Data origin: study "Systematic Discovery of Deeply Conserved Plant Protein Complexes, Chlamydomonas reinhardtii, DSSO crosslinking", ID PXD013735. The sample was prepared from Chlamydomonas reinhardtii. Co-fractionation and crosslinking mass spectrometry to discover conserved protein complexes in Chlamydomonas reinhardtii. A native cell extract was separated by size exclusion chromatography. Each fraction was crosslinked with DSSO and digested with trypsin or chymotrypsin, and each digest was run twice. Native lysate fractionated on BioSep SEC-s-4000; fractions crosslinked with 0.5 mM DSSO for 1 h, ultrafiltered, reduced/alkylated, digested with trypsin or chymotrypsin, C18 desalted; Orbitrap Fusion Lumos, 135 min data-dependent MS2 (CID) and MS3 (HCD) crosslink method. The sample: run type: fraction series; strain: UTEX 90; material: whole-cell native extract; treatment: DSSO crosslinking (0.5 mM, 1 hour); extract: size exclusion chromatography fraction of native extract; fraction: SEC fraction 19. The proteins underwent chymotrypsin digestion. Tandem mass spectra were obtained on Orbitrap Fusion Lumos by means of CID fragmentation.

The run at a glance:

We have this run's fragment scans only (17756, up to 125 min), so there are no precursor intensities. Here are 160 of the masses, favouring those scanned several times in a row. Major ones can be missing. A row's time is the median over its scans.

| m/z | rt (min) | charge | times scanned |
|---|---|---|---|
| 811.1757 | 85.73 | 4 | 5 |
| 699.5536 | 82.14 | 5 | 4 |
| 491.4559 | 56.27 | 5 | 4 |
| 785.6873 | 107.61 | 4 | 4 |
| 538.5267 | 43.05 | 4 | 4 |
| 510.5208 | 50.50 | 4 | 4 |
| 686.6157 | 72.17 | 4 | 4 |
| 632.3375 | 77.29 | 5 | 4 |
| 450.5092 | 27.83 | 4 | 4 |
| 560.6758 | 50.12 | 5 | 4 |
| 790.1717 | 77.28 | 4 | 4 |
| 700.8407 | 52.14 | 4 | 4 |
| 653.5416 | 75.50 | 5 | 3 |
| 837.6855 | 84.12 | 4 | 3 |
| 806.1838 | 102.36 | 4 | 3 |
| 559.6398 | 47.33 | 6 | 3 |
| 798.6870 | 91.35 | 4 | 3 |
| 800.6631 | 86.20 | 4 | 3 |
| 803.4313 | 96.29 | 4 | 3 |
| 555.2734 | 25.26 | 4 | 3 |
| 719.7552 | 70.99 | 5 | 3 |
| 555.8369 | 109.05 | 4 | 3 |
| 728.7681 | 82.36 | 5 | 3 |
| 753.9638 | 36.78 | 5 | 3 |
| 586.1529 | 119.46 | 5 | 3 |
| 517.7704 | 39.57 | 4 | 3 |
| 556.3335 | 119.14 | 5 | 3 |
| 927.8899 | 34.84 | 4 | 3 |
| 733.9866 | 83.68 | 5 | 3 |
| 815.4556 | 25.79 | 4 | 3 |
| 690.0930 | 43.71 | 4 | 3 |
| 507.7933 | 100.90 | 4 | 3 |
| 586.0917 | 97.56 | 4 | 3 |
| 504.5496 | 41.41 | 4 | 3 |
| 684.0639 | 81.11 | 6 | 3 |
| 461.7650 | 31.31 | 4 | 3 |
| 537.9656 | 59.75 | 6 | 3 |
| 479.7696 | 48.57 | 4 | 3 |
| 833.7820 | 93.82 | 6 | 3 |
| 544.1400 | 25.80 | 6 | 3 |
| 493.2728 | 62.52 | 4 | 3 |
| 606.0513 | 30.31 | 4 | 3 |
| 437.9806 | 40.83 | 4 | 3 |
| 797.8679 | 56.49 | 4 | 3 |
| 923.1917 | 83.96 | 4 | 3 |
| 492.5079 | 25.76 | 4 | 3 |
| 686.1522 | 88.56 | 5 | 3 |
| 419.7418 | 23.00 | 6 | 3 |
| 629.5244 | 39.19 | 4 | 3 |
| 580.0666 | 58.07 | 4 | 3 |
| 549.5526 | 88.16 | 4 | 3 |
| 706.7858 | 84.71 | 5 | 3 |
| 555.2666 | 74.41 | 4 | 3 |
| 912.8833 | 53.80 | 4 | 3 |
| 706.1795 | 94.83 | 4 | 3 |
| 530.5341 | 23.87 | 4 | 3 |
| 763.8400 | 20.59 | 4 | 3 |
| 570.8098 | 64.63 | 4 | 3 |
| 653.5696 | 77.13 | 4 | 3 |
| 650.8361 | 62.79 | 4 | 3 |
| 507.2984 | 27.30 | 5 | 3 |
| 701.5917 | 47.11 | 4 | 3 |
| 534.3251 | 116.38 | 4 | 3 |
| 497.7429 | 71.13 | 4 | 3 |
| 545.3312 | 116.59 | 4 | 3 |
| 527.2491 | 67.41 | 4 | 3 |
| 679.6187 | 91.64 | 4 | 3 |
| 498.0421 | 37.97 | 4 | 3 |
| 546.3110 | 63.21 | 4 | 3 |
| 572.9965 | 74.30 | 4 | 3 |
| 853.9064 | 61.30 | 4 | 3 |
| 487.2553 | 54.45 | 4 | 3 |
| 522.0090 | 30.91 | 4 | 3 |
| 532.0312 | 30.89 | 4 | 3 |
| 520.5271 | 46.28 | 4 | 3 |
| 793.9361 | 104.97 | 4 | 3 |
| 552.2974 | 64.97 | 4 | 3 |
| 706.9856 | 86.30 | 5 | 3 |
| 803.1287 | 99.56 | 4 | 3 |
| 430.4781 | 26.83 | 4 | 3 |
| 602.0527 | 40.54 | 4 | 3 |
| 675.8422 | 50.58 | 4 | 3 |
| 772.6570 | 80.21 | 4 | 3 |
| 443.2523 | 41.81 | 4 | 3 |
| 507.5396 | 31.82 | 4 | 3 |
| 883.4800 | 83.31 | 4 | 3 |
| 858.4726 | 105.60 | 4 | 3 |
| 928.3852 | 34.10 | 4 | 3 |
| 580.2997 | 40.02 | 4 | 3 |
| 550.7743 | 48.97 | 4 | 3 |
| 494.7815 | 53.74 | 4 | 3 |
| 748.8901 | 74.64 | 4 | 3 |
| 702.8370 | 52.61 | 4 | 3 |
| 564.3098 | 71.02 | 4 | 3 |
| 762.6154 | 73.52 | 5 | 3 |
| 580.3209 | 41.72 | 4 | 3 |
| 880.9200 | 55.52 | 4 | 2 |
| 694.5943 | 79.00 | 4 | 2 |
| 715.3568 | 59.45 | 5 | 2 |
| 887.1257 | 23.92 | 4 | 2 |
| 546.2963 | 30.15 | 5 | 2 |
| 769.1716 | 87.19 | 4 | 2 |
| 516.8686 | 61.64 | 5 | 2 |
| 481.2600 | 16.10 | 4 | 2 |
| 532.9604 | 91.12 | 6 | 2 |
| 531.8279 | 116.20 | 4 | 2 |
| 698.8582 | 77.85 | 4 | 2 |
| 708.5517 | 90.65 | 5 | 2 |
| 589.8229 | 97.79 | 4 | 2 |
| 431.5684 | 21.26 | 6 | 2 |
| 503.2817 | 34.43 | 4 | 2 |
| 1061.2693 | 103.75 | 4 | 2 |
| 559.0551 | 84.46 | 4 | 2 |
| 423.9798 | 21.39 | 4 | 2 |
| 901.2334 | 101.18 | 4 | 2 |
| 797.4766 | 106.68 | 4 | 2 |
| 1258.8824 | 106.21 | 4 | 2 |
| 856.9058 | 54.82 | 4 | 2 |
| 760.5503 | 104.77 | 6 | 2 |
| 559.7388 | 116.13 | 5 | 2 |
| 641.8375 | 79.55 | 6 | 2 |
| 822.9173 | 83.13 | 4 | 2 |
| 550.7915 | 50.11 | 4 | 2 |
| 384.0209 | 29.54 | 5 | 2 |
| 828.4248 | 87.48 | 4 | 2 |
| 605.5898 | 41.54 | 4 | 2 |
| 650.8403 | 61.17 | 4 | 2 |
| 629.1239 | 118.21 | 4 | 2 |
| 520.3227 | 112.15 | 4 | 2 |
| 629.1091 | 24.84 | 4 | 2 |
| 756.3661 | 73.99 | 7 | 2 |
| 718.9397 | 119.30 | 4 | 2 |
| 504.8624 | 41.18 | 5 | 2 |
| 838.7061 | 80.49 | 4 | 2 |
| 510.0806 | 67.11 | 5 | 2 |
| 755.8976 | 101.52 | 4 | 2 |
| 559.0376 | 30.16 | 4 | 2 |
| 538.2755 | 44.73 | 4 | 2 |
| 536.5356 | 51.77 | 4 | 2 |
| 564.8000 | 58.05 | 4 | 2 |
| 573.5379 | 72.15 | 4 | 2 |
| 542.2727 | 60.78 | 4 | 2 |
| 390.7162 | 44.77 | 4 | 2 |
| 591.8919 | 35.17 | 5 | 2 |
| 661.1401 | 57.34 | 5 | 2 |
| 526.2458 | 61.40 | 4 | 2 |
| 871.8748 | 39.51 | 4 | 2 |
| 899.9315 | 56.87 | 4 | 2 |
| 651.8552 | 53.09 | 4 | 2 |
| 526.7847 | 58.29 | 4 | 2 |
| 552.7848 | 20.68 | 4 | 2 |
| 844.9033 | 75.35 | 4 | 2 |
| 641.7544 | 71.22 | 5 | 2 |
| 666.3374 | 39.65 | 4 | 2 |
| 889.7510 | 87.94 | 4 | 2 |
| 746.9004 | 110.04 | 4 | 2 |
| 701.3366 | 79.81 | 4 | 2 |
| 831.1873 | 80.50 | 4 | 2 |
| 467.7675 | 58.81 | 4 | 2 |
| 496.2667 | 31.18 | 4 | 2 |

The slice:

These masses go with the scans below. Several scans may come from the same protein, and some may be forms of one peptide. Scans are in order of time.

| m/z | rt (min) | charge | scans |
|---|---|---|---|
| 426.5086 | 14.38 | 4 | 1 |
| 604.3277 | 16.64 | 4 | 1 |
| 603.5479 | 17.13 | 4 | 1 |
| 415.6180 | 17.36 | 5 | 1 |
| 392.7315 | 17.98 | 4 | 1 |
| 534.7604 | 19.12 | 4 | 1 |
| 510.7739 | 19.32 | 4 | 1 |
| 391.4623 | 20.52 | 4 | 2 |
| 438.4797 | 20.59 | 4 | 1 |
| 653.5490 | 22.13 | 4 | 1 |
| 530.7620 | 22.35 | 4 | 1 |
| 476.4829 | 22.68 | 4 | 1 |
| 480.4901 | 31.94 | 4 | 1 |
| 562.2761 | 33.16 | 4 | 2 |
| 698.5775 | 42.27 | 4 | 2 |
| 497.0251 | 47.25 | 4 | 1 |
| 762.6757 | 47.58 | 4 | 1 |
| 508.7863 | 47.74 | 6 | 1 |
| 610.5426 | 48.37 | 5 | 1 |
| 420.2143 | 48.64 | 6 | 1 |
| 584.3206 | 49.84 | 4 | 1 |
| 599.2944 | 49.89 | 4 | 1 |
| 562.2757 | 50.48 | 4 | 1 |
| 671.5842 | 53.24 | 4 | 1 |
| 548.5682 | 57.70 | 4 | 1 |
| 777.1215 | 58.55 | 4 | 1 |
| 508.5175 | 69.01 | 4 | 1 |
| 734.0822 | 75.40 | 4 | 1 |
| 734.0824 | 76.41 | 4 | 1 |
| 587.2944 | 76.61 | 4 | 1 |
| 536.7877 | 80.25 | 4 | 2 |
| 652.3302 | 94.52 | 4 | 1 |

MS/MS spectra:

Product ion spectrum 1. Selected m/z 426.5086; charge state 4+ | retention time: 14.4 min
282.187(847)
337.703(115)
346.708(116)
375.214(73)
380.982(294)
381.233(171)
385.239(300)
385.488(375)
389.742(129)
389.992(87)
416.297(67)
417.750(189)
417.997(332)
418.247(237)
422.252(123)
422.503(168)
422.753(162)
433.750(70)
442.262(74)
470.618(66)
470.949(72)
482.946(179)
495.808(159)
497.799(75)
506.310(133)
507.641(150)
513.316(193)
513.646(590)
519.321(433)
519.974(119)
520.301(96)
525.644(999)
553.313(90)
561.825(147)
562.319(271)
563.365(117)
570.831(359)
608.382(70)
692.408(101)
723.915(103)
Best match: KKC[Carbamidomethyl]APKAVKEIRKF (very high, 99%)
Protein: Large ribosomal subunit protein eL31 (RPL31, P45841)
Annotation: [(563.365, "y4"), (282.187, "y4(2+)"), (692.408, "y5"), (346.708, "y5(2+)"), (495.808, "y8(2+)"), (608.382, "y10(2+)"), (723.915, "y12(2+)"), (482.946, "y12(3+)"), (525.644, "y13(3+)"), (442.262, "b8(2+)"), (506.310, "b9(2+)"), (570.831, "b10(2+)"), (470.618, "b12(3+)"), (513.316, "b13(3+)"), (337.703, "y5-H2O(2+)"), (433.750, "b8-NH3(2+)"), (497.799, "b9-NH3(2+)"), (561.825, "b10-H2O(2+)"), (562.319, "b10-NH3(2+)"), (422.252, "prec-NH3(4+)"), (422.503, "prec-NH3(4+) 13C"), (422.753, "prec-NH3(4+) 13C2"), (470.949, "b12(3+) 13C")]

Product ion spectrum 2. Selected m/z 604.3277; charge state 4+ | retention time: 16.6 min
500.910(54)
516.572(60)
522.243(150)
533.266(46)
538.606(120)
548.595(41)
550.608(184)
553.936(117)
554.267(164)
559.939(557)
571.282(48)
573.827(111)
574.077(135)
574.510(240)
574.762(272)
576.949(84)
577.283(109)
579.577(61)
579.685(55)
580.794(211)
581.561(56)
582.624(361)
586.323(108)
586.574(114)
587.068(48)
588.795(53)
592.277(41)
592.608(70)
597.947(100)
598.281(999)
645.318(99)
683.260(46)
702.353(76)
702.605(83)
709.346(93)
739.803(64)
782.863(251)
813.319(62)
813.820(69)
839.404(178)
Best match: no reliable match

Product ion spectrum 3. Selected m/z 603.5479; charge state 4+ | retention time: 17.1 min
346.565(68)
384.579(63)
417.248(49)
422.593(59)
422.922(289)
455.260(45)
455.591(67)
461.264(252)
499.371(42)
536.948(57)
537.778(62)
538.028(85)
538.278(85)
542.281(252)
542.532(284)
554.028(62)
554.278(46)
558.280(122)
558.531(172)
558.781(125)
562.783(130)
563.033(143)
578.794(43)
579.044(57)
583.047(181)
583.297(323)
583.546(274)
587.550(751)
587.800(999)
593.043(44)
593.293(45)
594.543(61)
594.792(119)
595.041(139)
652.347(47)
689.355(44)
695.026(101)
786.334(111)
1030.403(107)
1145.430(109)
Best match: RIVISRRRNDDEDAKEEM[Oxidation]Y (high, 90%)
Protein: Large ribosomal subunit protein eL31 (RPL31, P45841)
Annotation: [(786.334, "y6"), (1030.403, "y8"), (1145.430, "y9"), (346.565, "b8(3+)"), (384.579, "b9(3+)"), (422.922, "b10(3+)"), (461.264, "b11(3+)"), (695.026, "b17(3+)"), (587.550, "prec-CH4SO(4+)"), (587.800, "prec-CH4SO(4+) 13C")]

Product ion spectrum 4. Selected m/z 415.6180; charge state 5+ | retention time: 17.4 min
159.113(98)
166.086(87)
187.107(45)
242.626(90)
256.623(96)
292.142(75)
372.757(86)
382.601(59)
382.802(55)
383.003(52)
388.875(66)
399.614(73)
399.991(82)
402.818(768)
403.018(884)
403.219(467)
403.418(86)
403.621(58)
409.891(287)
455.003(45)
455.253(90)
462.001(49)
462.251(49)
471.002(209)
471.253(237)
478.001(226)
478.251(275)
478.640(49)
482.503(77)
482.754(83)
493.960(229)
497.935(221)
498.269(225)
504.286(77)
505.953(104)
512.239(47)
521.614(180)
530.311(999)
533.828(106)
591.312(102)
Best match: RAM[Oxidation]HAVIDRQRNHGIHF (very low, 35%)
Protein: Ribulose bisphosphate carboxylase large chain (rbcL, P00877), if the peptide is right
Annotation: [(166.086, "y1"), (388.875, "y9(3+)"), (497.935, "y12(3+)"), (521.614, "y13(3+)"), (512.239, "b4"), (256.623, "b4(2+)"), (292.142, "b5(2+)"), (591.312, "b15(3+)"), (402.818, "prec-CH4SO(5+)"), (403.018, "prec-CH4SO(5+) 13C"), (403.219, "prec-CH4SO(5+) 13C2"), (403.418, "prec-CH4SO(5+) 13C3"), (498.269, "y12(3+) 13C")]

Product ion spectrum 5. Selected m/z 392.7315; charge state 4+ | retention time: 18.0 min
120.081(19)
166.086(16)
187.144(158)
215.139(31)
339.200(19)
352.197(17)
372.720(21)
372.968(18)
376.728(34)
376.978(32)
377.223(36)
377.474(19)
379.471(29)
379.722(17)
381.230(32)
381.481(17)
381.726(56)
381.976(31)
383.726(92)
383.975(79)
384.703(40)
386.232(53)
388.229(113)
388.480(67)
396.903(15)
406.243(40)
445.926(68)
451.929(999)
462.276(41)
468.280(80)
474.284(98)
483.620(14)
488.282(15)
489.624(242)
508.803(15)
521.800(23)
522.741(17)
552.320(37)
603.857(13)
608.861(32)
Best match: TIHLSKRLHKTSF (high, 90%)
Protein: Large ribosomal subunit protein eL31 (RPL31, P45841)
Annotation: [(166.086, "y1"), (508.803, "y8(2+)"), (608.861, "y10(2+)"), (406.243, "y10(3+)"), (451.929, "y11(3+)"), (339.200, "y11(4+)"), (489.624, "y12(3+)"), (215.139, "b2"), (352.197, "b3"), (468.280, "b12(3+)"), (187.144, "a2"), (388.229, "prec-H2O(4+)"), (388.480, "prec-NH3(4+)"), (120.081, "immonium F")]

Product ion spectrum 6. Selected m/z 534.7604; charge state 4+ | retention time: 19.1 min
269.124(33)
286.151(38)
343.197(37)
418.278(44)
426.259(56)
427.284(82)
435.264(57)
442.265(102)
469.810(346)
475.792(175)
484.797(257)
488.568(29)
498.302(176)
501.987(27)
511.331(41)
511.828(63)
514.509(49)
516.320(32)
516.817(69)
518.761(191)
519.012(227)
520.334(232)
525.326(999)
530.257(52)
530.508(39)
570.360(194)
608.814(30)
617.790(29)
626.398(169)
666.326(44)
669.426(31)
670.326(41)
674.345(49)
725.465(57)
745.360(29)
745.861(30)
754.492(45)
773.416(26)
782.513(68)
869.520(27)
Best match: GAM[Oxidation]KKDSADADKEVEDRAAL (high, 90%)
Protein: starch synthase (CHLRE_13g579582v5, A0A2K3D096)
Annotation: [(674.345, "y6"), (773.416, "y7"), (608.814, "y11(2+)"), (666.326, "y12(2+)"), (745.360, "y14(2+)"), (617.790, "b12(2+)"), (518.761, "prec-CH4SO(4+)"), (530.257, "prec-H2O(4+)"), (530.508, "prec-NH3(4+)"), (519.012, "prec-CH4SO(4+) 13C"), (745.861, "y14(2+) 13C")]

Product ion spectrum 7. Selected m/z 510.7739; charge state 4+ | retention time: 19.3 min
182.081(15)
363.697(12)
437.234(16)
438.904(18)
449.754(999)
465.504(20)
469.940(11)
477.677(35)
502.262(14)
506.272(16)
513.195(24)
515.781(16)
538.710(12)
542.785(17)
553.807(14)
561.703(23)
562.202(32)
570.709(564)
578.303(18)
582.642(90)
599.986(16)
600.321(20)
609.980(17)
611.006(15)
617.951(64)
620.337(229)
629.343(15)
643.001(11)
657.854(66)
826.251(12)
Best match: NKIQGGQGGGLPHAGSGIRVH (low, 60%)
Protein: starch synthase (CHLRE_13g579582v5, A0A2K3D096), if the peptide is right
Annotation: [(515.781, "y10(2+)"), (629.343, "y13(2+)"), (657.854, "y14(2+)"), (438.904, "y14(3+)"), (599.986, "y19(3+)"), (363.697, "b7(2+)"), (620.337, "y13-H2O(2+)"), (506.272, "prec-H2O(4+)"), (600.321, "y19(3+) 13C")]

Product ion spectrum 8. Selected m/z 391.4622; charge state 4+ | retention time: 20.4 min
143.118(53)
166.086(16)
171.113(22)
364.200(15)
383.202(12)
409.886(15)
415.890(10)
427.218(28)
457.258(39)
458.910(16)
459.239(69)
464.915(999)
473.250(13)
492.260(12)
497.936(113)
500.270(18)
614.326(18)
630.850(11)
Best match: AVIDRQRNHGIHF (very high, 99%)
Protein: Ribulose bisphosphate carboxylase large chain (rbcL, P00877)
Annotation: [(166.086, "y1"), (473.250, "y4"), (427.218, "y10(3+)"), (464.915, "y11(3+)"), (497.936, "y12(3+)"), (171.113, "b2"), (364.200, "b9(3+)"), (630.850, "b11(2+)"), (143.118, "a2")]

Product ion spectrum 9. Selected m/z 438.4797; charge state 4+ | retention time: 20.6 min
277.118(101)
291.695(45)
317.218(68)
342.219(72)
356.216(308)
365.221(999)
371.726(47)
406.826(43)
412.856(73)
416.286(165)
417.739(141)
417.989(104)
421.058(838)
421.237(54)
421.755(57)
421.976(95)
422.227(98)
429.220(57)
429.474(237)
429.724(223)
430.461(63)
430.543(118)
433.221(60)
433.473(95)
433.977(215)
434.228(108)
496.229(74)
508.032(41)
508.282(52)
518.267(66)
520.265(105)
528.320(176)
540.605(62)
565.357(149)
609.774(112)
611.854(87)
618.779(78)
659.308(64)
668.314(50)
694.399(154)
Best match: RMSGGDHLHSGTVVGKL (high, 90%)
Protein: Ribulose bisphosphate carboxylase large chain (rbcL, P00877)
Annotation: [(317.218, "y3"), (416.286, "y4"), (496.229, "b9(2+)"), (618.779, "b12(2+)"), (412.856, "b12(3+)"), (668.314, "b13(2+)"), (540.605, "b16(3+)"), (371.726, "y8-H2O(2+)"), (609.774, "b12-H2O(2+)"), (659.308, "b13-H2O(2+)"), (433.977, "prec-H2O(4+)"), (434.228, "prec-NH3(4+)")]

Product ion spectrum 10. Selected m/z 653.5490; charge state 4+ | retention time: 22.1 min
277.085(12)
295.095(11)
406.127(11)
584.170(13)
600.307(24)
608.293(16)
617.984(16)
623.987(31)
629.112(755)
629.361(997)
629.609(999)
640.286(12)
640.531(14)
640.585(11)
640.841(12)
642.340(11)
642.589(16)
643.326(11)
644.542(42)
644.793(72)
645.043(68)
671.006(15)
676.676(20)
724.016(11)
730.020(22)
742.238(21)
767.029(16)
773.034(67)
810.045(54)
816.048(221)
Best match: KAQAETGEVKGHYLNATAGTC[Carbamidomethyl]EEM[Oxidation] (high, 85%)
Protein: Ribulose bisphosphate carboxylase large chain (rbcL, P00877)
Annotation: [(295.095, "y2"), (584.170, "y4"), (742.238, "y6"), (600.307, "b17(3+)"), (623.987, "b18(3+)"), (676.676, "b20(3+)"), (730.020, "b21(3+)"), (773.034, "b22(3+)"), (816.048, "b23(3+)"), (277.085, "y2-H2O"), (406.127, "y3-H2O")]

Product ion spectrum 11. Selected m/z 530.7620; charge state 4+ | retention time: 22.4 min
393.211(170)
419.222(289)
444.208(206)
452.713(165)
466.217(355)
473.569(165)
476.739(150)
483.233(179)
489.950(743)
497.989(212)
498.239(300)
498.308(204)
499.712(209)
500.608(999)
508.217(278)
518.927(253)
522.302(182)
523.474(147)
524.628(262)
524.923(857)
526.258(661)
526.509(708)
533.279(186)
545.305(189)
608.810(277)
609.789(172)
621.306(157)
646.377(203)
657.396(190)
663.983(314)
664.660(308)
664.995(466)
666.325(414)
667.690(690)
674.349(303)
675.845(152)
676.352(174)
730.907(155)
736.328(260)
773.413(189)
Compared with scan 6, this peptide measures about 15.99 Da lighter. The peaks in common include that scan's y6, y7, y11(2+) and y12(2+). Shifted by that mass, divided by the ion's charge: scan 6's b12(2+) to 609.789.
Best match: GAMKKDSADADKEVEDRAAL (high, 90%)
Protein: starch synthase (CHLRE_13g579582v5, A0A2K3D096)
Annotation: [(545.305, "y5"), (674.349, "y6"), (773.413, "y7"), (608.810, "y11(2+)"), (666.325, "y12(2+)"), (664.660, "y18(3+)"), (452.713, "b9(2+)"), (609.789, "b12(2+)"), (526.258, "prec-H2O(4+)"), (526.509, "prec-NH3(4+)"), (444.208, "int ADKE"), (664.995, "y18(3+) 13C")]

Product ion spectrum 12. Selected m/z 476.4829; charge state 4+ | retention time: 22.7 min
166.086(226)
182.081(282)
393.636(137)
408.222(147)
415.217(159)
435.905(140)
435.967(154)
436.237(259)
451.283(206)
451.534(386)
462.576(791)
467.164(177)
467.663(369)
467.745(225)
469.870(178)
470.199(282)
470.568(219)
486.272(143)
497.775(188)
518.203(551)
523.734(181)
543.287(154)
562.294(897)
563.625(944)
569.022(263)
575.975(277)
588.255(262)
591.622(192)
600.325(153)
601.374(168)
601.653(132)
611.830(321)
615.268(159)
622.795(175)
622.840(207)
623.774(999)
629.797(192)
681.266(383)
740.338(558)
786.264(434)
Best match: MRDDYVEKDRSRGIY (high, 90%)
Protein: Ribulose bisphosphate carboxylase large chain (rbcL, P00877)
Annotation: [(182.081, "y1"), (497.775, "y8(2+)"), (562.294, "y9(2+)"), (611.830, "y10(2+)"), (408.222, "y10(3+)"), (462.576, "y11(3+)"), (518.203, "b4"), (681.266, "b5")]

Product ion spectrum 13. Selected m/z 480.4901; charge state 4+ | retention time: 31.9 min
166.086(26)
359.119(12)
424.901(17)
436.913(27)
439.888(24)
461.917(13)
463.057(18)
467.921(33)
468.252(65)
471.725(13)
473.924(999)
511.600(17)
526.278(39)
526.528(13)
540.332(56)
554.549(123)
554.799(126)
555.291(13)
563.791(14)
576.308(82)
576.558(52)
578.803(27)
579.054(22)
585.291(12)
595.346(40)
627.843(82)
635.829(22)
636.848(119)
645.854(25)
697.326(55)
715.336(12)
Best match: not identified

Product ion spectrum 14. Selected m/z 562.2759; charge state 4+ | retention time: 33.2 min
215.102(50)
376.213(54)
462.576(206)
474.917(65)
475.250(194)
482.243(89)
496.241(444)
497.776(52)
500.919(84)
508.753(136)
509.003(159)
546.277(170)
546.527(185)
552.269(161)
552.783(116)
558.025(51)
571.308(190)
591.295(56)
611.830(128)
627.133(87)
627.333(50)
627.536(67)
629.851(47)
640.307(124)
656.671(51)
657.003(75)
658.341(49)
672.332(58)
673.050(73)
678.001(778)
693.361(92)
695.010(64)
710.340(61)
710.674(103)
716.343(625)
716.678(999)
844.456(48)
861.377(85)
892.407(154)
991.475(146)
Compared with scan 12, this peptide measures about 343.17 Da heavier. Shared peaks include scan 12's y8(2+), y10(2+) and y11(3+). Shifted by that mass: that scan's b4 to 861.377 (b7 here).
Best match: VDLM[Oxidation]RDDYVEKDRSRGIY (very high, 99%)
Protein: Ribulose bisphosphate carboxylase large chain (rbcL, P00877)
Annotation: [(376.213, "y6(2+)"), (497.776, "y8(2+)"), (611.830, "y10(2+)"), (693.361, "y11(2+)"), (462.576, "y11(3+)"), (500.919, "y12(3+)"), (591.295, "y14(3+)"), (640.307, "y15(3+)"), (678.001, "y16(3+)"), (508.753, "y16(4+)"), (716.343, "y17(3+)"), (215.102, "b2"), (861.377, "b7"), (546.277, "prec-CH4SO(4+)"), (558.025, "prec-NH3(4+)"), (509.003, "y16(4+) 13C"), (546.527, "prec-CH4SO(4+) 13C"), (716.678, "y17(3+) 13C")]

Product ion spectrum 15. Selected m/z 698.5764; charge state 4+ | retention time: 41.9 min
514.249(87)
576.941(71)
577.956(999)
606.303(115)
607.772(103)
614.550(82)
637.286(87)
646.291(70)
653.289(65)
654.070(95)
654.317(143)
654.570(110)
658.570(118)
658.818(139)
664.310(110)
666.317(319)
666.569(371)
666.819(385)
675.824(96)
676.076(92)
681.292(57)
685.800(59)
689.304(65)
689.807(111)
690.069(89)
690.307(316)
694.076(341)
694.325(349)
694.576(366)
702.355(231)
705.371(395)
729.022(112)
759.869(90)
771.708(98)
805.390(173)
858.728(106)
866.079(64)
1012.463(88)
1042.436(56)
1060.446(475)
Best match: EAC[Carbamidomethyl]TQARNEGRDLAREGGDVIRSAC[Carbamidomethyl] (high, 90%)
Protein: Ribulose bisphosphate carboxylase large chain (rbcL, P00877)
Annotation: [(606.303, "y5"), (705.371, "y6"), (702.355, "y13(2+)"), (759.869, "y14(2+)"), (577.956, "y16(3+)"), (666.317, "y24(4+)"), (1060.446, "b9"), (637.286, "b11(2+)"), (576.941, "b15(3+)"), (1042.436, "b9-H2O"), (685.800, "b12-H2O(2+)"), (694.076, "prec-H2O(4+)"), (694.325, "prec-NH3(4+)"), (666.569, "y24(4+) 13C"), (666.819, "y24(4+) 13C2"), (694.576, "prec-NH3(4+) 13C")]

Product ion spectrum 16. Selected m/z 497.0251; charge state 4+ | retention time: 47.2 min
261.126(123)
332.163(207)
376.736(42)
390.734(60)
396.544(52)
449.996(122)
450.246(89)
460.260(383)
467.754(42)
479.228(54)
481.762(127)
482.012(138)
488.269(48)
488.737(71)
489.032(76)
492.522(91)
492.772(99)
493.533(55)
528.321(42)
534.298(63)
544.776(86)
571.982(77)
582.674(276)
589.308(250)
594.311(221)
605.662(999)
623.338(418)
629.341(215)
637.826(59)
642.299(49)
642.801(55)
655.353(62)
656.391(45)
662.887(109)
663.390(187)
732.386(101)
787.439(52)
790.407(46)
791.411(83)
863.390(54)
Best match: VATLKEGVVDRLDPGRPY (high, 90%)
Protein: beta-mannosidase (CHLRE_11g478184v5, A0A2K3D8I2)
Annotation: [(589.308, "y5"), (544.776, "y9(2+)"), (594.311, "y10(2+)"), (396.544, "y10(3+)"), (571.982, "y15(3+)"), (605.662, "y16(3+)"), (629.341, "y17(3+)"), (390.734, "b8-H2O(2+)"), (492.522, "prec-H2O(4+)"), (492.772, "prec-NH3(4+)")]

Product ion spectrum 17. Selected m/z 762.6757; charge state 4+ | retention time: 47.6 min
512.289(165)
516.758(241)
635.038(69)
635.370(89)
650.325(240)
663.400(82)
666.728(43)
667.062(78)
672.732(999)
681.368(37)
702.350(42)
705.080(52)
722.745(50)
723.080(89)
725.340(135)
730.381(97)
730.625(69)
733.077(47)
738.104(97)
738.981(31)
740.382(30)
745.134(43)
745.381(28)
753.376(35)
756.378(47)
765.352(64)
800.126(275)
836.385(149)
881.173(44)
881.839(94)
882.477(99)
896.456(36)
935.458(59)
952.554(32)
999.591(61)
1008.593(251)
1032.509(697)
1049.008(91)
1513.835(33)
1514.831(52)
Best match: AAARQVVADRRKPDLIAALPVADSRPGAY (high, 90%)
Protein: starch synthase (CHLRE_13g579582v5, A0A2K3D096)
Annotation: [(650.325, "y6"), (765.352, "y7"), (836.385, "y8"), (935.458, "y9"), (1032.509, "y10"), (516.758, "y10(2+)"), (1513.835, "y15"), (722.745, "y20(3+)"), (882.477, "b9"), (512.289, "b14(3+)"), (635.038, "b18(3+)"), (1008.593, "b19(2+)"), (672.732, "b19(3+)"), (705.080, "b20(3+)"), (738.104, "b21(3+)"), (800.126, "b23(3+)"), (881.173, "b25(3+)"), (999.591, "b19-H2O(2+)"), (635.370, "b18(3+) 13C"), (723.080, "y20(3+) 13C"), (1514.831, "y15 13C")]

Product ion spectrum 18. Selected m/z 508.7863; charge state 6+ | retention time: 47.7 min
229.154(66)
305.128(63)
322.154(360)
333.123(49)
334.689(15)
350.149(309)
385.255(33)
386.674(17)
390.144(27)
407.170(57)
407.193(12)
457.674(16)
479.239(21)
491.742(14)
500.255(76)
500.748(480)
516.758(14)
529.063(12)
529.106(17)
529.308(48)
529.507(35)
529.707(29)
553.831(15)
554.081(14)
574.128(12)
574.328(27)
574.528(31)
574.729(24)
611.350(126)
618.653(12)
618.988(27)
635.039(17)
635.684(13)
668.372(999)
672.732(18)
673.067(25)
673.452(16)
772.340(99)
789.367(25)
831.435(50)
Same neutral mass as scan 17, in a different charge state and at about the same time. The peaks in common include scan 17's b18(3+), b19(3+) and y10(2+).
Best match: AAARQVVADRRKPDLIAALPVADSRPGAY (low, 60%)
Protein: starch synthase (CHLRE_13g579582v5, A0A2K3D096), if the peptide is right
Annotation: [(407.193, "y4"), (516.758, "y10(2+)"), (611.350, "b17(3+)"), (635.039, "b18(3+)"), (672.732, "b19(3+)"), (673.067, "b19(3+) 13C")]

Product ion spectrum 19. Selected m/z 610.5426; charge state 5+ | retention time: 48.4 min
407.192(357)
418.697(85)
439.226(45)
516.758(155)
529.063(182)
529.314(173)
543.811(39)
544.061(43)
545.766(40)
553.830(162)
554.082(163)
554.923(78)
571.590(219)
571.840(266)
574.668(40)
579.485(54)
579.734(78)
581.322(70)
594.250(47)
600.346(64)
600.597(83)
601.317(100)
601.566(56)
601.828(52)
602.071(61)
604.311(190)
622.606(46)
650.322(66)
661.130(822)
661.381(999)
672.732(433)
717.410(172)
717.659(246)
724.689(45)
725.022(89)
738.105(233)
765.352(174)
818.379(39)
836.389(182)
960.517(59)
Best match: AAARQVVADRRKPDLIAALPVADSRPGAY selected as M+1 (low, 60%)
Protein: starch synthase (CHLRE_13g579582v5, A0A2K3D096), if the peptide is right
Annotation: [(407.192, "y4"), (650.322, "y6"), (765.352, "y7"), (836.389, "y8"), (418.697, "y8(2+)"), (516.758, "y10(2+)"), (672.732, "b19(3+)"), (738.105, "b21(3+)"), (818.379, "y8-H2O")]

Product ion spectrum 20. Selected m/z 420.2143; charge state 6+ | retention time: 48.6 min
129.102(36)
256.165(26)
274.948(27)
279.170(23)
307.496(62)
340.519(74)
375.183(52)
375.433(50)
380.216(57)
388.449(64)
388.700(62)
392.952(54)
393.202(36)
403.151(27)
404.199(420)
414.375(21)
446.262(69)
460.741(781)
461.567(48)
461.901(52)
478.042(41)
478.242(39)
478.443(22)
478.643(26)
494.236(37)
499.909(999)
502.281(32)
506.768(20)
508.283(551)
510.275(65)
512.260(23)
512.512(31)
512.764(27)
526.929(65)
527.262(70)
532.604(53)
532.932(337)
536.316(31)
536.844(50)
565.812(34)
Best match: ARNEGRDLAREGGDVIRSAC[Carbamidomethyl]KW (low, 60%)
Protein: Ribulose bisphosphate carboxylase large chain (rbcL, P00877), if the peptide is right
Annotation: [(404.199, "y6(2+)"), (460.741, "y7(2+)"), (307.496, "y7(3+)"), (510.275, "y8(2+)"), (340.519, "y8(3+)"), (461.567, "b13(3+)"), (499.909, "b14(3+)"), (532.932, "b15(3+)"), (461.901, "b13(3+) 13C")]

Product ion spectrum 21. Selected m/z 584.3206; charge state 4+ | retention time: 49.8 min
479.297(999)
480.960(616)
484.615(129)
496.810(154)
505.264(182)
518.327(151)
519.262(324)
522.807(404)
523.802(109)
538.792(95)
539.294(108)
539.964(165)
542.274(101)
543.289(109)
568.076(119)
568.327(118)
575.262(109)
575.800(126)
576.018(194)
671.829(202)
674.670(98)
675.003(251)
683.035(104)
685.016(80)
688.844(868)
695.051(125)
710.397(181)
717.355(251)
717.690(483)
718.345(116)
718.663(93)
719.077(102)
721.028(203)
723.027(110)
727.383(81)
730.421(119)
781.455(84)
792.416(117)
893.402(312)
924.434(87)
Best match: ASKVM[Oxidation]GTSDVRLDVKLNKAVW selected as M+1 (high, 85%)
Protein: Large ribosomal subunit protein eL31 (RPL31, P45841)
Annotation: [(730.421, "y6"), (479.297, "y8(2+)"), (480.960, "y12(3+)"), (683.035, "y18(3+)"), (893.402, "b9"), (688.844, "b13(2+)"), (710.397, "b20(3+)")]

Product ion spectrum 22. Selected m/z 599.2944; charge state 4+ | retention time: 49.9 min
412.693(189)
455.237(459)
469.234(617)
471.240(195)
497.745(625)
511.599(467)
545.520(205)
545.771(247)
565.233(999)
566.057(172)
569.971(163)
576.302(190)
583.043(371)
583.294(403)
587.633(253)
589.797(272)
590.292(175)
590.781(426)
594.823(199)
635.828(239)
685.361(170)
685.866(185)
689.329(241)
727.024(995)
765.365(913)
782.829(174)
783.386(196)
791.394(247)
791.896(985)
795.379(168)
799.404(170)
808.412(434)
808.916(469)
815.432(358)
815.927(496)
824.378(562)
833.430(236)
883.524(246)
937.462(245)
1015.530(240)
Best match: VDLM[Oxidation]RDDYVEKDRSRGIYF selected as M+1 (high, 90%)
Protein: Ribulose bisphosphate carboxylase large chain (rbcL, P00877)
Annotation: [(635.828, "y10(2+)"), (685.361, "y11(2+)"), (511.599, "y12(3+)"), (689.329, "y16(3+)"), (727.024, "y17(3+)"), (545.520, "y17(4+)"), (765.365, "y18(3+)"), (583.043, "prec-CH4SO(4+)"), (545.771, "y17(4+) 13C"), (583.294, "prec-CH4SO(4+) 13C"), (685.866, "y11(2+) 13C")]

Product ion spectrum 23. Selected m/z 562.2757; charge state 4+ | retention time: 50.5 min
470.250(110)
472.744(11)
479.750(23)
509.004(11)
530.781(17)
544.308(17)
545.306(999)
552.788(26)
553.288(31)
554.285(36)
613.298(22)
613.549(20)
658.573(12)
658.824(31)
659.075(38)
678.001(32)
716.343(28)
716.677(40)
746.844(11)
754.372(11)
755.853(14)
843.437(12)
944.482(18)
Best match: VDLM[Oxidation]RDDYVEKDRSRGIY (low, 60%)
Protein: Ribulose bisphosphate carboxylase large chain (rbcL, P00877), if the peptide is right
Annotation: [(678.001, "y16(3+)"), (716.343, "y17(3+)"), (553.288, "y9-H2O(2+)"), (716.677, "y17(3+) 13C")]

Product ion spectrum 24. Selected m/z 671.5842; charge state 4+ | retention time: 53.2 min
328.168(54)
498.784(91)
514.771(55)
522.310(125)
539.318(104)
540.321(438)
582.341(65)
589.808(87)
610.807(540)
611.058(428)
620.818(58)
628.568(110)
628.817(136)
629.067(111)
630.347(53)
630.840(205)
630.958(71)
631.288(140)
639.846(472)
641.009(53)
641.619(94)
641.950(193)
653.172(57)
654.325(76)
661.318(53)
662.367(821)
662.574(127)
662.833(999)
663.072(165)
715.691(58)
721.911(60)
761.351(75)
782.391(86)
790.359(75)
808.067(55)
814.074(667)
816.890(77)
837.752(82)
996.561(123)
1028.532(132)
Best match: GNAPGAAANRVALEAC[Carbamidomethyl]TQARNEGRDL selected as M+1 (low, 45%)
Protein: Ribulose bisphosphate carboxylase large chain (rbcL, P00877), if the peptide is right
Annotation: [(816.890, "y14(2+)"), (814.074, "y23(3+)"), (610.807, "y23(4+)"), (837.752, "y24(3+)"), (628.568, "y24(4+)"), (611.058, "y23(4+) 13C"), (628.817, "y24(4+) 13C"), (629.067, "y24(4+) 13C2")]

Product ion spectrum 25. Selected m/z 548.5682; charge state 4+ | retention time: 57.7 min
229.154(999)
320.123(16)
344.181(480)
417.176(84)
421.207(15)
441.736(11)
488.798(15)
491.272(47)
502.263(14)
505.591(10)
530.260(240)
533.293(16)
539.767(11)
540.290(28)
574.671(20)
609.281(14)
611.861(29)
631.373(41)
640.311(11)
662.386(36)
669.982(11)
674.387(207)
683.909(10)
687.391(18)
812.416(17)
Best match: AVEGIARQPEAEGKIRGALLL (low, 55%)
Protein: ATP synthase subunit c, chloroplastic (atpH, Q37304), if the peptide is right
Annotation: [(683.909, "y13(2+)"), (574.671, "y16(3+)"), (631.373, "y18(3+)"), (674.387, "y19(3+)"), (687.391, "b20(3+)")]

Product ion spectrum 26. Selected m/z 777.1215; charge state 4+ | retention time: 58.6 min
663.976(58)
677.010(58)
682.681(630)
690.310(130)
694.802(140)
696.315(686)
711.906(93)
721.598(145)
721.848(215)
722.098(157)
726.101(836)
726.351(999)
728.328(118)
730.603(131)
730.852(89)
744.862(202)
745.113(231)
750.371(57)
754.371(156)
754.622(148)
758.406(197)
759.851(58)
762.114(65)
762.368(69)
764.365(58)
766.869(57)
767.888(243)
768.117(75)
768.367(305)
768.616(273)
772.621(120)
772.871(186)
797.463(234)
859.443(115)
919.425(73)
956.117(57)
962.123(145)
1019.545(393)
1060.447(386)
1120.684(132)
Compared with scan 15, this peptide measures about 314.18 Da heavier. The peaks in common include scan 15's b9. Shifted by that mass, divided by the ion's charge: that scan's y6 to 1019.545 (y8 here), y13(2+) to 859.443 (y15(2+) here), y16(3+) to 682.681 (y18(3+) here), y24(4+) to 744.862 (y26(4+) here).
Best match: EAC[Carbamidomethyl]TQARNEGRDLAREGGDVIRSAC[Carbamidomethyl]KW (low, 60%)
Protein: Ribulose bisphosphate carboxylase large chain (rbcL, P00877), if the peptide is right
Annotation: [(1019.545, "y8"), (859.443, "y15(2+)"), (682.681, "y18(3+)"), (744.862, "y26(4+)"), (1060.447, "b9"), (694.802, "b12(2+)"), (696.315, "b19(3+)"), (772.621, "prec-H2O(4+)"), (772.871, "prec-NH3(4+)"), (745.113, "y26(4+) 13C")]

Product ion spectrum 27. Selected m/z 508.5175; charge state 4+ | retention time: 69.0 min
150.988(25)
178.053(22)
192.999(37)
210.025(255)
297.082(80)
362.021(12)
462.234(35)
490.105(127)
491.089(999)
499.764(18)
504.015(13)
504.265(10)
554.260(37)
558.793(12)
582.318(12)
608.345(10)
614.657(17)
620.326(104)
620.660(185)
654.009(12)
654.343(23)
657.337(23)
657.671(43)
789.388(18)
Best match: ATDEKIGSLLDQSITRHF (low, 60%)
Protein: Glutamine synthetase cytosolic isozyme (GLN1, Q42688), if the peptide is right
Annotation: [(558.793, "y9(2+)"), (620.326, "y16(3+)"), (654.009, "y17(3+)"), (504.015, "prec-H2O(4+)"), (504.265, "prec-NH3(4+)"), (620.660, "y16(3+) 13C"), (654.343, "y17(3+) 13C")]

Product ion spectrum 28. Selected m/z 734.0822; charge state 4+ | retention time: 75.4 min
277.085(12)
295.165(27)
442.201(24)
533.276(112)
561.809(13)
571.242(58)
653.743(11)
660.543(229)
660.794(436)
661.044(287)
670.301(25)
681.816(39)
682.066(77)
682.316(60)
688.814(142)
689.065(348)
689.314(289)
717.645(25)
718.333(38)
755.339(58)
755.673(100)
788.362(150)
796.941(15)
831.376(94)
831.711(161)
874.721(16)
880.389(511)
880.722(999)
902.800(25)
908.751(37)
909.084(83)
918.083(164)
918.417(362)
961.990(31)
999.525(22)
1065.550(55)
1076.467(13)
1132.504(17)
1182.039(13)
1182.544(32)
Best match: DNNNQRDFHTAVAGAHSGEELVEM[Oxidation]LY (high, 90%)
Protein: starch synthase (CHLRE_13g579582v5, A0A2K3D096)
Annotation: [(295.165, "y2"), (442.201, "y3"), (571.242, "y4"), (918.417, "b17(2+)"), (717.645, "b20(3+)"), (1132.504, "b21(2+)"), (755.339, "b21(3+)"), (1182.039, "b22(2+)"), (788.362, "b22(3+)"), (831.376, "b23(3+)"), (880.389, "b24(3+)"), (918.083, "b25(3+)"), (755.673, "b21(3+) 13C"), (831.711, "b23(3+) 13C"), (880.722, "b24(3+) 13C"), (1182.544, "b22(2+) 13C")]

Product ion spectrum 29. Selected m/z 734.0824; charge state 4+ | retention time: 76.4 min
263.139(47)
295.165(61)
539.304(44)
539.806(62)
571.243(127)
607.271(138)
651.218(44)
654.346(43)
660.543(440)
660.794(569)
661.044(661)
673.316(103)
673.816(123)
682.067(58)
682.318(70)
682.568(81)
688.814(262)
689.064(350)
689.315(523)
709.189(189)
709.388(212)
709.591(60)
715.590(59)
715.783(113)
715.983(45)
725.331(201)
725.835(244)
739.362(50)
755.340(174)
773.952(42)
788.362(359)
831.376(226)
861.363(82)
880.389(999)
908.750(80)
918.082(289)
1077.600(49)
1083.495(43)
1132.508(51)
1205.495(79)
Same precursor as scan 28. The peaks in common include scan 28's b21(2+), b21(3+), b22(3+), b23(3+), b24(3+), b25(3+), y2 and y4.
Best match: DNNNQRDFHTAVAGAHSGEELVEM[Oxidation]LY (low, 60%)
Protein: starch synthase (CHLRE_13g579582v5, A0A2K3D096), if the peptide is right
Annotation: [(295.165, "y2"), (571.243, "y4"), (725.835, "y13(2+)"), (1132.508, "b21(2+)"), (755.340, "b21(3+)"), (788.362, "b22(3+)"), (831.376, "b23(3+)"), (880.389, "b24(3+)"), (918.082, "b25(3+)")]

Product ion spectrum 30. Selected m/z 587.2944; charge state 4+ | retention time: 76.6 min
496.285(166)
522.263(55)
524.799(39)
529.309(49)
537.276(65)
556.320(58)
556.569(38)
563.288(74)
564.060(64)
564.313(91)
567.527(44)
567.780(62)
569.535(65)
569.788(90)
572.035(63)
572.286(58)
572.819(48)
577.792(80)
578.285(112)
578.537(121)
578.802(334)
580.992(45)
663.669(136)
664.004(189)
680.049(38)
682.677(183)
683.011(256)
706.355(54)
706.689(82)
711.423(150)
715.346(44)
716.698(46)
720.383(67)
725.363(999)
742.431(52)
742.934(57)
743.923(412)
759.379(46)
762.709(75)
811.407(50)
Best match: ATGAGPVDNLAAHLKDPWHVNY (low, 60%)
Protein: Chlorophyll a-b binding protein, chloroplastic (LhcI-4, Q75VY7), if the peptide is right
Annotation: [(663.669, "y17(3+)"), (682.677, "y18(3+)"), (706.355, "y19(3+)"), (725.363, "y20(3+)"), (569.535, "y21(4+)"), (577.792, "y9-NH3(2+)"), (569.788, "y21(4+) 13C"), (664.004, "y17(3+) 13C"), (683.011, "y18(3+) 13C"), (706.689, "y19(3+) 13C")]

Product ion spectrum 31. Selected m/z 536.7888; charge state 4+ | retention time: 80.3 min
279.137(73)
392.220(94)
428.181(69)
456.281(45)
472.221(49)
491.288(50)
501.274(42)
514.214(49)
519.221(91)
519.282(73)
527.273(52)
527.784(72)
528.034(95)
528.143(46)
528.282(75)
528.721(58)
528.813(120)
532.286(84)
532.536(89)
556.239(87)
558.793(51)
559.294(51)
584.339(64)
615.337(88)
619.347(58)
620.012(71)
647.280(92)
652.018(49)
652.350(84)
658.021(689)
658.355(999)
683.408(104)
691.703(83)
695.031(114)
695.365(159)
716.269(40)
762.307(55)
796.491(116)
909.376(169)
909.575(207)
Best match: ATDEKIGSLLDQSITRHFL (high, 85%)
Protein: Glutamine synthetase cytosolic isozyme (GLN1, Q42688)
Annotation: [(501.274, "y8(2+)"), (558.793, "y9(2+)"), (615.337, "y10(2+)"), (658.021, "y17(3+)"), (691.703, "y18(3+)"), (532.286, "prec-H2O(4+)"), (532.536, "prec-NH3(4+)"), (559.294, "y9(2+) 13C"), (658.355, "y17(3+) 13C")]

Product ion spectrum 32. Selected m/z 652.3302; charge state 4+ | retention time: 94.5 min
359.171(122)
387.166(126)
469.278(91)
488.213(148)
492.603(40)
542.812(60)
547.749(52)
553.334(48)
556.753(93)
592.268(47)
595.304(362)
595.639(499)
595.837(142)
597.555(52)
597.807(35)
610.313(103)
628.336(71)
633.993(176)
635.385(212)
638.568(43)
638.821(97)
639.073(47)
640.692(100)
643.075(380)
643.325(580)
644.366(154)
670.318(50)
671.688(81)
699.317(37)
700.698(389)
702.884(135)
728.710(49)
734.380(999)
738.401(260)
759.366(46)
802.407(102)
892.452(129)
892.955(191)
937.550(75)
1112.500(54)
Best match: EAGFTSLAHSEADVDATIAAARRVF selected as M+1 (high, 90%)
Protein: Glutamate-1-semialdehyde 2,1-aminomutase, chloroplastic (GSA, Q39566)
Annotation: [(595.837, "y11(2+)"), (702.884, "y13(2+)"), (738.401, "y14(2+)"), (492.603, "y14(3+)"), (610.313, "y17(3+)"), (633.993, "y18(3+)"), (671.688, "y19(3+)"), (700.698, "y20(3+)"), (734.380, "y21(3+)"), (802.407, "y23(3+)"), (387.166, "b4-H2O"), (488.213, "b5-H2O"), (759.366, "b8-H2O"), (1112.500, "b11-H2O"), (556.753, "b11-H2O(2+)"), (592.268, "b12-H2O(2+)"), (699.317, "b14-H2O(2+)")]

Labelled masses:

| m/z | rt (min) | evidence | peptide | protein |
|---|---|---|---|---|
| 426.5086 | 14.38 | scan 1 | KKC[Carbamidomethyl]APKAVKEIRKF | RPL31 |
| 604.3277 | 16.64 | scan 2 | unlabelled | - |
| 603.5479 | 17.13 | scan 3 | RIVISRRRNDDEDAKEEM[Oxidation]Y | RPL31 |
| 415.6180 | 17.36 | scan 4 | RAM[Oxidation]HAVIDRQRNHGIHF (only a guess) | rbcL, if the peptide is right |
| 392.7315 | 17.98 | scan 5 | TIHLSKRLHKTSF | RPL31 |
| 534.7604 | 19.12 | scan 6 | GAM[Oxidation]KKDSADADKEVEDRAAL | starch synthase (A0A2K3D096) |
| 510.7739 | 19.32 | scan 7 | NKIQGGQGGGLPHAGSGIRVH (uncertain) | starch synthase (A0A2K3D096), if the peptide is right |
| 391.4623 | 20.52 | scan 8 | AVIDRQRNHGIHF | rbcL |
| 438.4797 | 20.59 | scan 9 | RMSGGDHLHSGTVVGKL | rbcL |
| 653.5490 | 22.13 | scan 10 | KAQAETGEVKGHYLNATAGTC[Carbamidomethyl]EEM[Oxidation] | rbcL |
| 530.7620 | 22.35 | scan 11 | GAMKKDSADADKEVEDRAAL | starch synthase (A0A2K3D096) |
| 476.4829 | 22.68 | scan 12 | MRDDYVEKDRSRGIY | rbcL |
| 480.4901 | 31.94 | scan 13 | unlabelled | - |
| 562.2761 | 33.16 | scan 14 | VDLM[Oxidation]RDDYVEKDRSRGIY | rbcL |
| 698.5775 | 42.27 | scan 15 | EAC[Carbamidomethyl]TQARNEGRDLAREGGDVIRSAC[Carbamidomethyl] | rbcL |
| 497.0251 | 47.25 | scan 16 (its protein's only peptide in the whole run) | VATLKEGVVDRLDPGRPY | beta-mannosidase (A0A2K3D8I2) (rests on one peptide) |
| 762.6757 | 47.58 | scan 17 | AAARQVVADRRKPDLIAALPVADSRPGAY | starch synthase (A0A2K3D096) |
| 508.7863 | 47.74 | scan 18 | AAARQVVADRRKPDLIAALPVADSRPGAY (uncertain) | starch synthase (A0A2K3D096), if the peptide is right |
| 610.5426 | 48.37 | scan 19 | AAARQVVADRRKPDLIAALPVADSRPGAY selected as M+1 (uncertain) | starch synthase (A0A2K3D096), if the peptide is right |
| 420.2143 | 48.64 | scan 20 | ARNEGRDLAREGGDVIRSAC[Carbamidomethyl]KW (uncertain) | rbcL, if the peptide is right |
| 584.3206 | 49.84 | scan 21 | ASKVM[Oxidation]GTSDVRLDVKLNKAVW selected as M+1 | RPL31 |
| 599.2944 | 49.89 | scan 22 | VDLM[Oxidation]RDDYVEKDRSRGIYF selected as M+1 | rbcL |
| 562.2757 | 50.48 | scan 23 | VDLM[Oxidation]RDDYVEKDRSRGIY (uncertain) | rbcL, if the peptide is right |
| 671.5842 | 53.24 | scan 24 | GNAPGAAANRVALEAC[Carbamidomethyl]TQARNEGRDL selected as M+1 (only a guess) | rbcL, if the peptide is right |
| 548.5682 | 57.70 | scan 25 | AVEGIARQPEAEGKIRGALLL (uncertain) | atpH, if the peptide is right |
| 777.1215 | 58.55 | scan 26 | EAC[Carbamidomethyl]TQARNEGRDLAREGGDVIRSAC[Carbamidomethyl]KW (uncertain) | rbcL, if the peptide is right |
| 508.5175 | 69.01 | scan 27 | ATDEKIGSLLDQSITRHF (uncertain) | GLN1, if the peptide is right |
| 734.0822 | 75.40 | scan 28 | DNNNQRDFHTAVAGAHSGEELVEM[Oxidation]LY | starch synthase (A0A2K3D096) |
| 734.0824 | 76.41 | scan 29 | DNNNQRDFHTAVAGAHSGEELVEM[Oxidation]LY (uncertain) | starch synthase (A0A2K3D096), if the peptide is right |
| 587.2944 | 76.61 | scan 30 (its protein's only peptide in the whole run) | ATGAGPVDNLAAHLKDPWHVNY (uncertain) | LhcI-4, if the peptide is right (rests on one peptide) |
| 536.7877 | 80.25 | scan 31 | ATDEKIGSLLDQSITRHFL | GLN1 |
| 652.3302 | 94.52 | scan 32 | EAGFTSLAHSEADVDATIAAARRVF selected as M+1 | GSA |

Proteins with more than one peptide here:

- Scans 1, 3, 5 and 21: 4 peptides of Large ribosomal subunit protein eL31 (RPL31, P45841). These scans cover residues 17-64 and 76-94 of its 116 residues.
- Scans 6, 11, 17 and 28: 3 peptides of starch synthase (CHLRE_13g579582v5, A0A2K3D096). These scans cover residues 44-72 and 174-219 of its 400 residues. Scans 7, 18, 19 and 29 may belong here too.
- Scans 8, 9, 10, 12, 14, 15 and 22: 7 peptides of Ribulose bisphosphate carboxylase large chain (rbcL, P00877). These scans cover residues 227-250, 299-311, 319-335, 346-364 and 425-449 of its 475 residues. Scans 4, 20, 23, 24 and 26 may belong here too.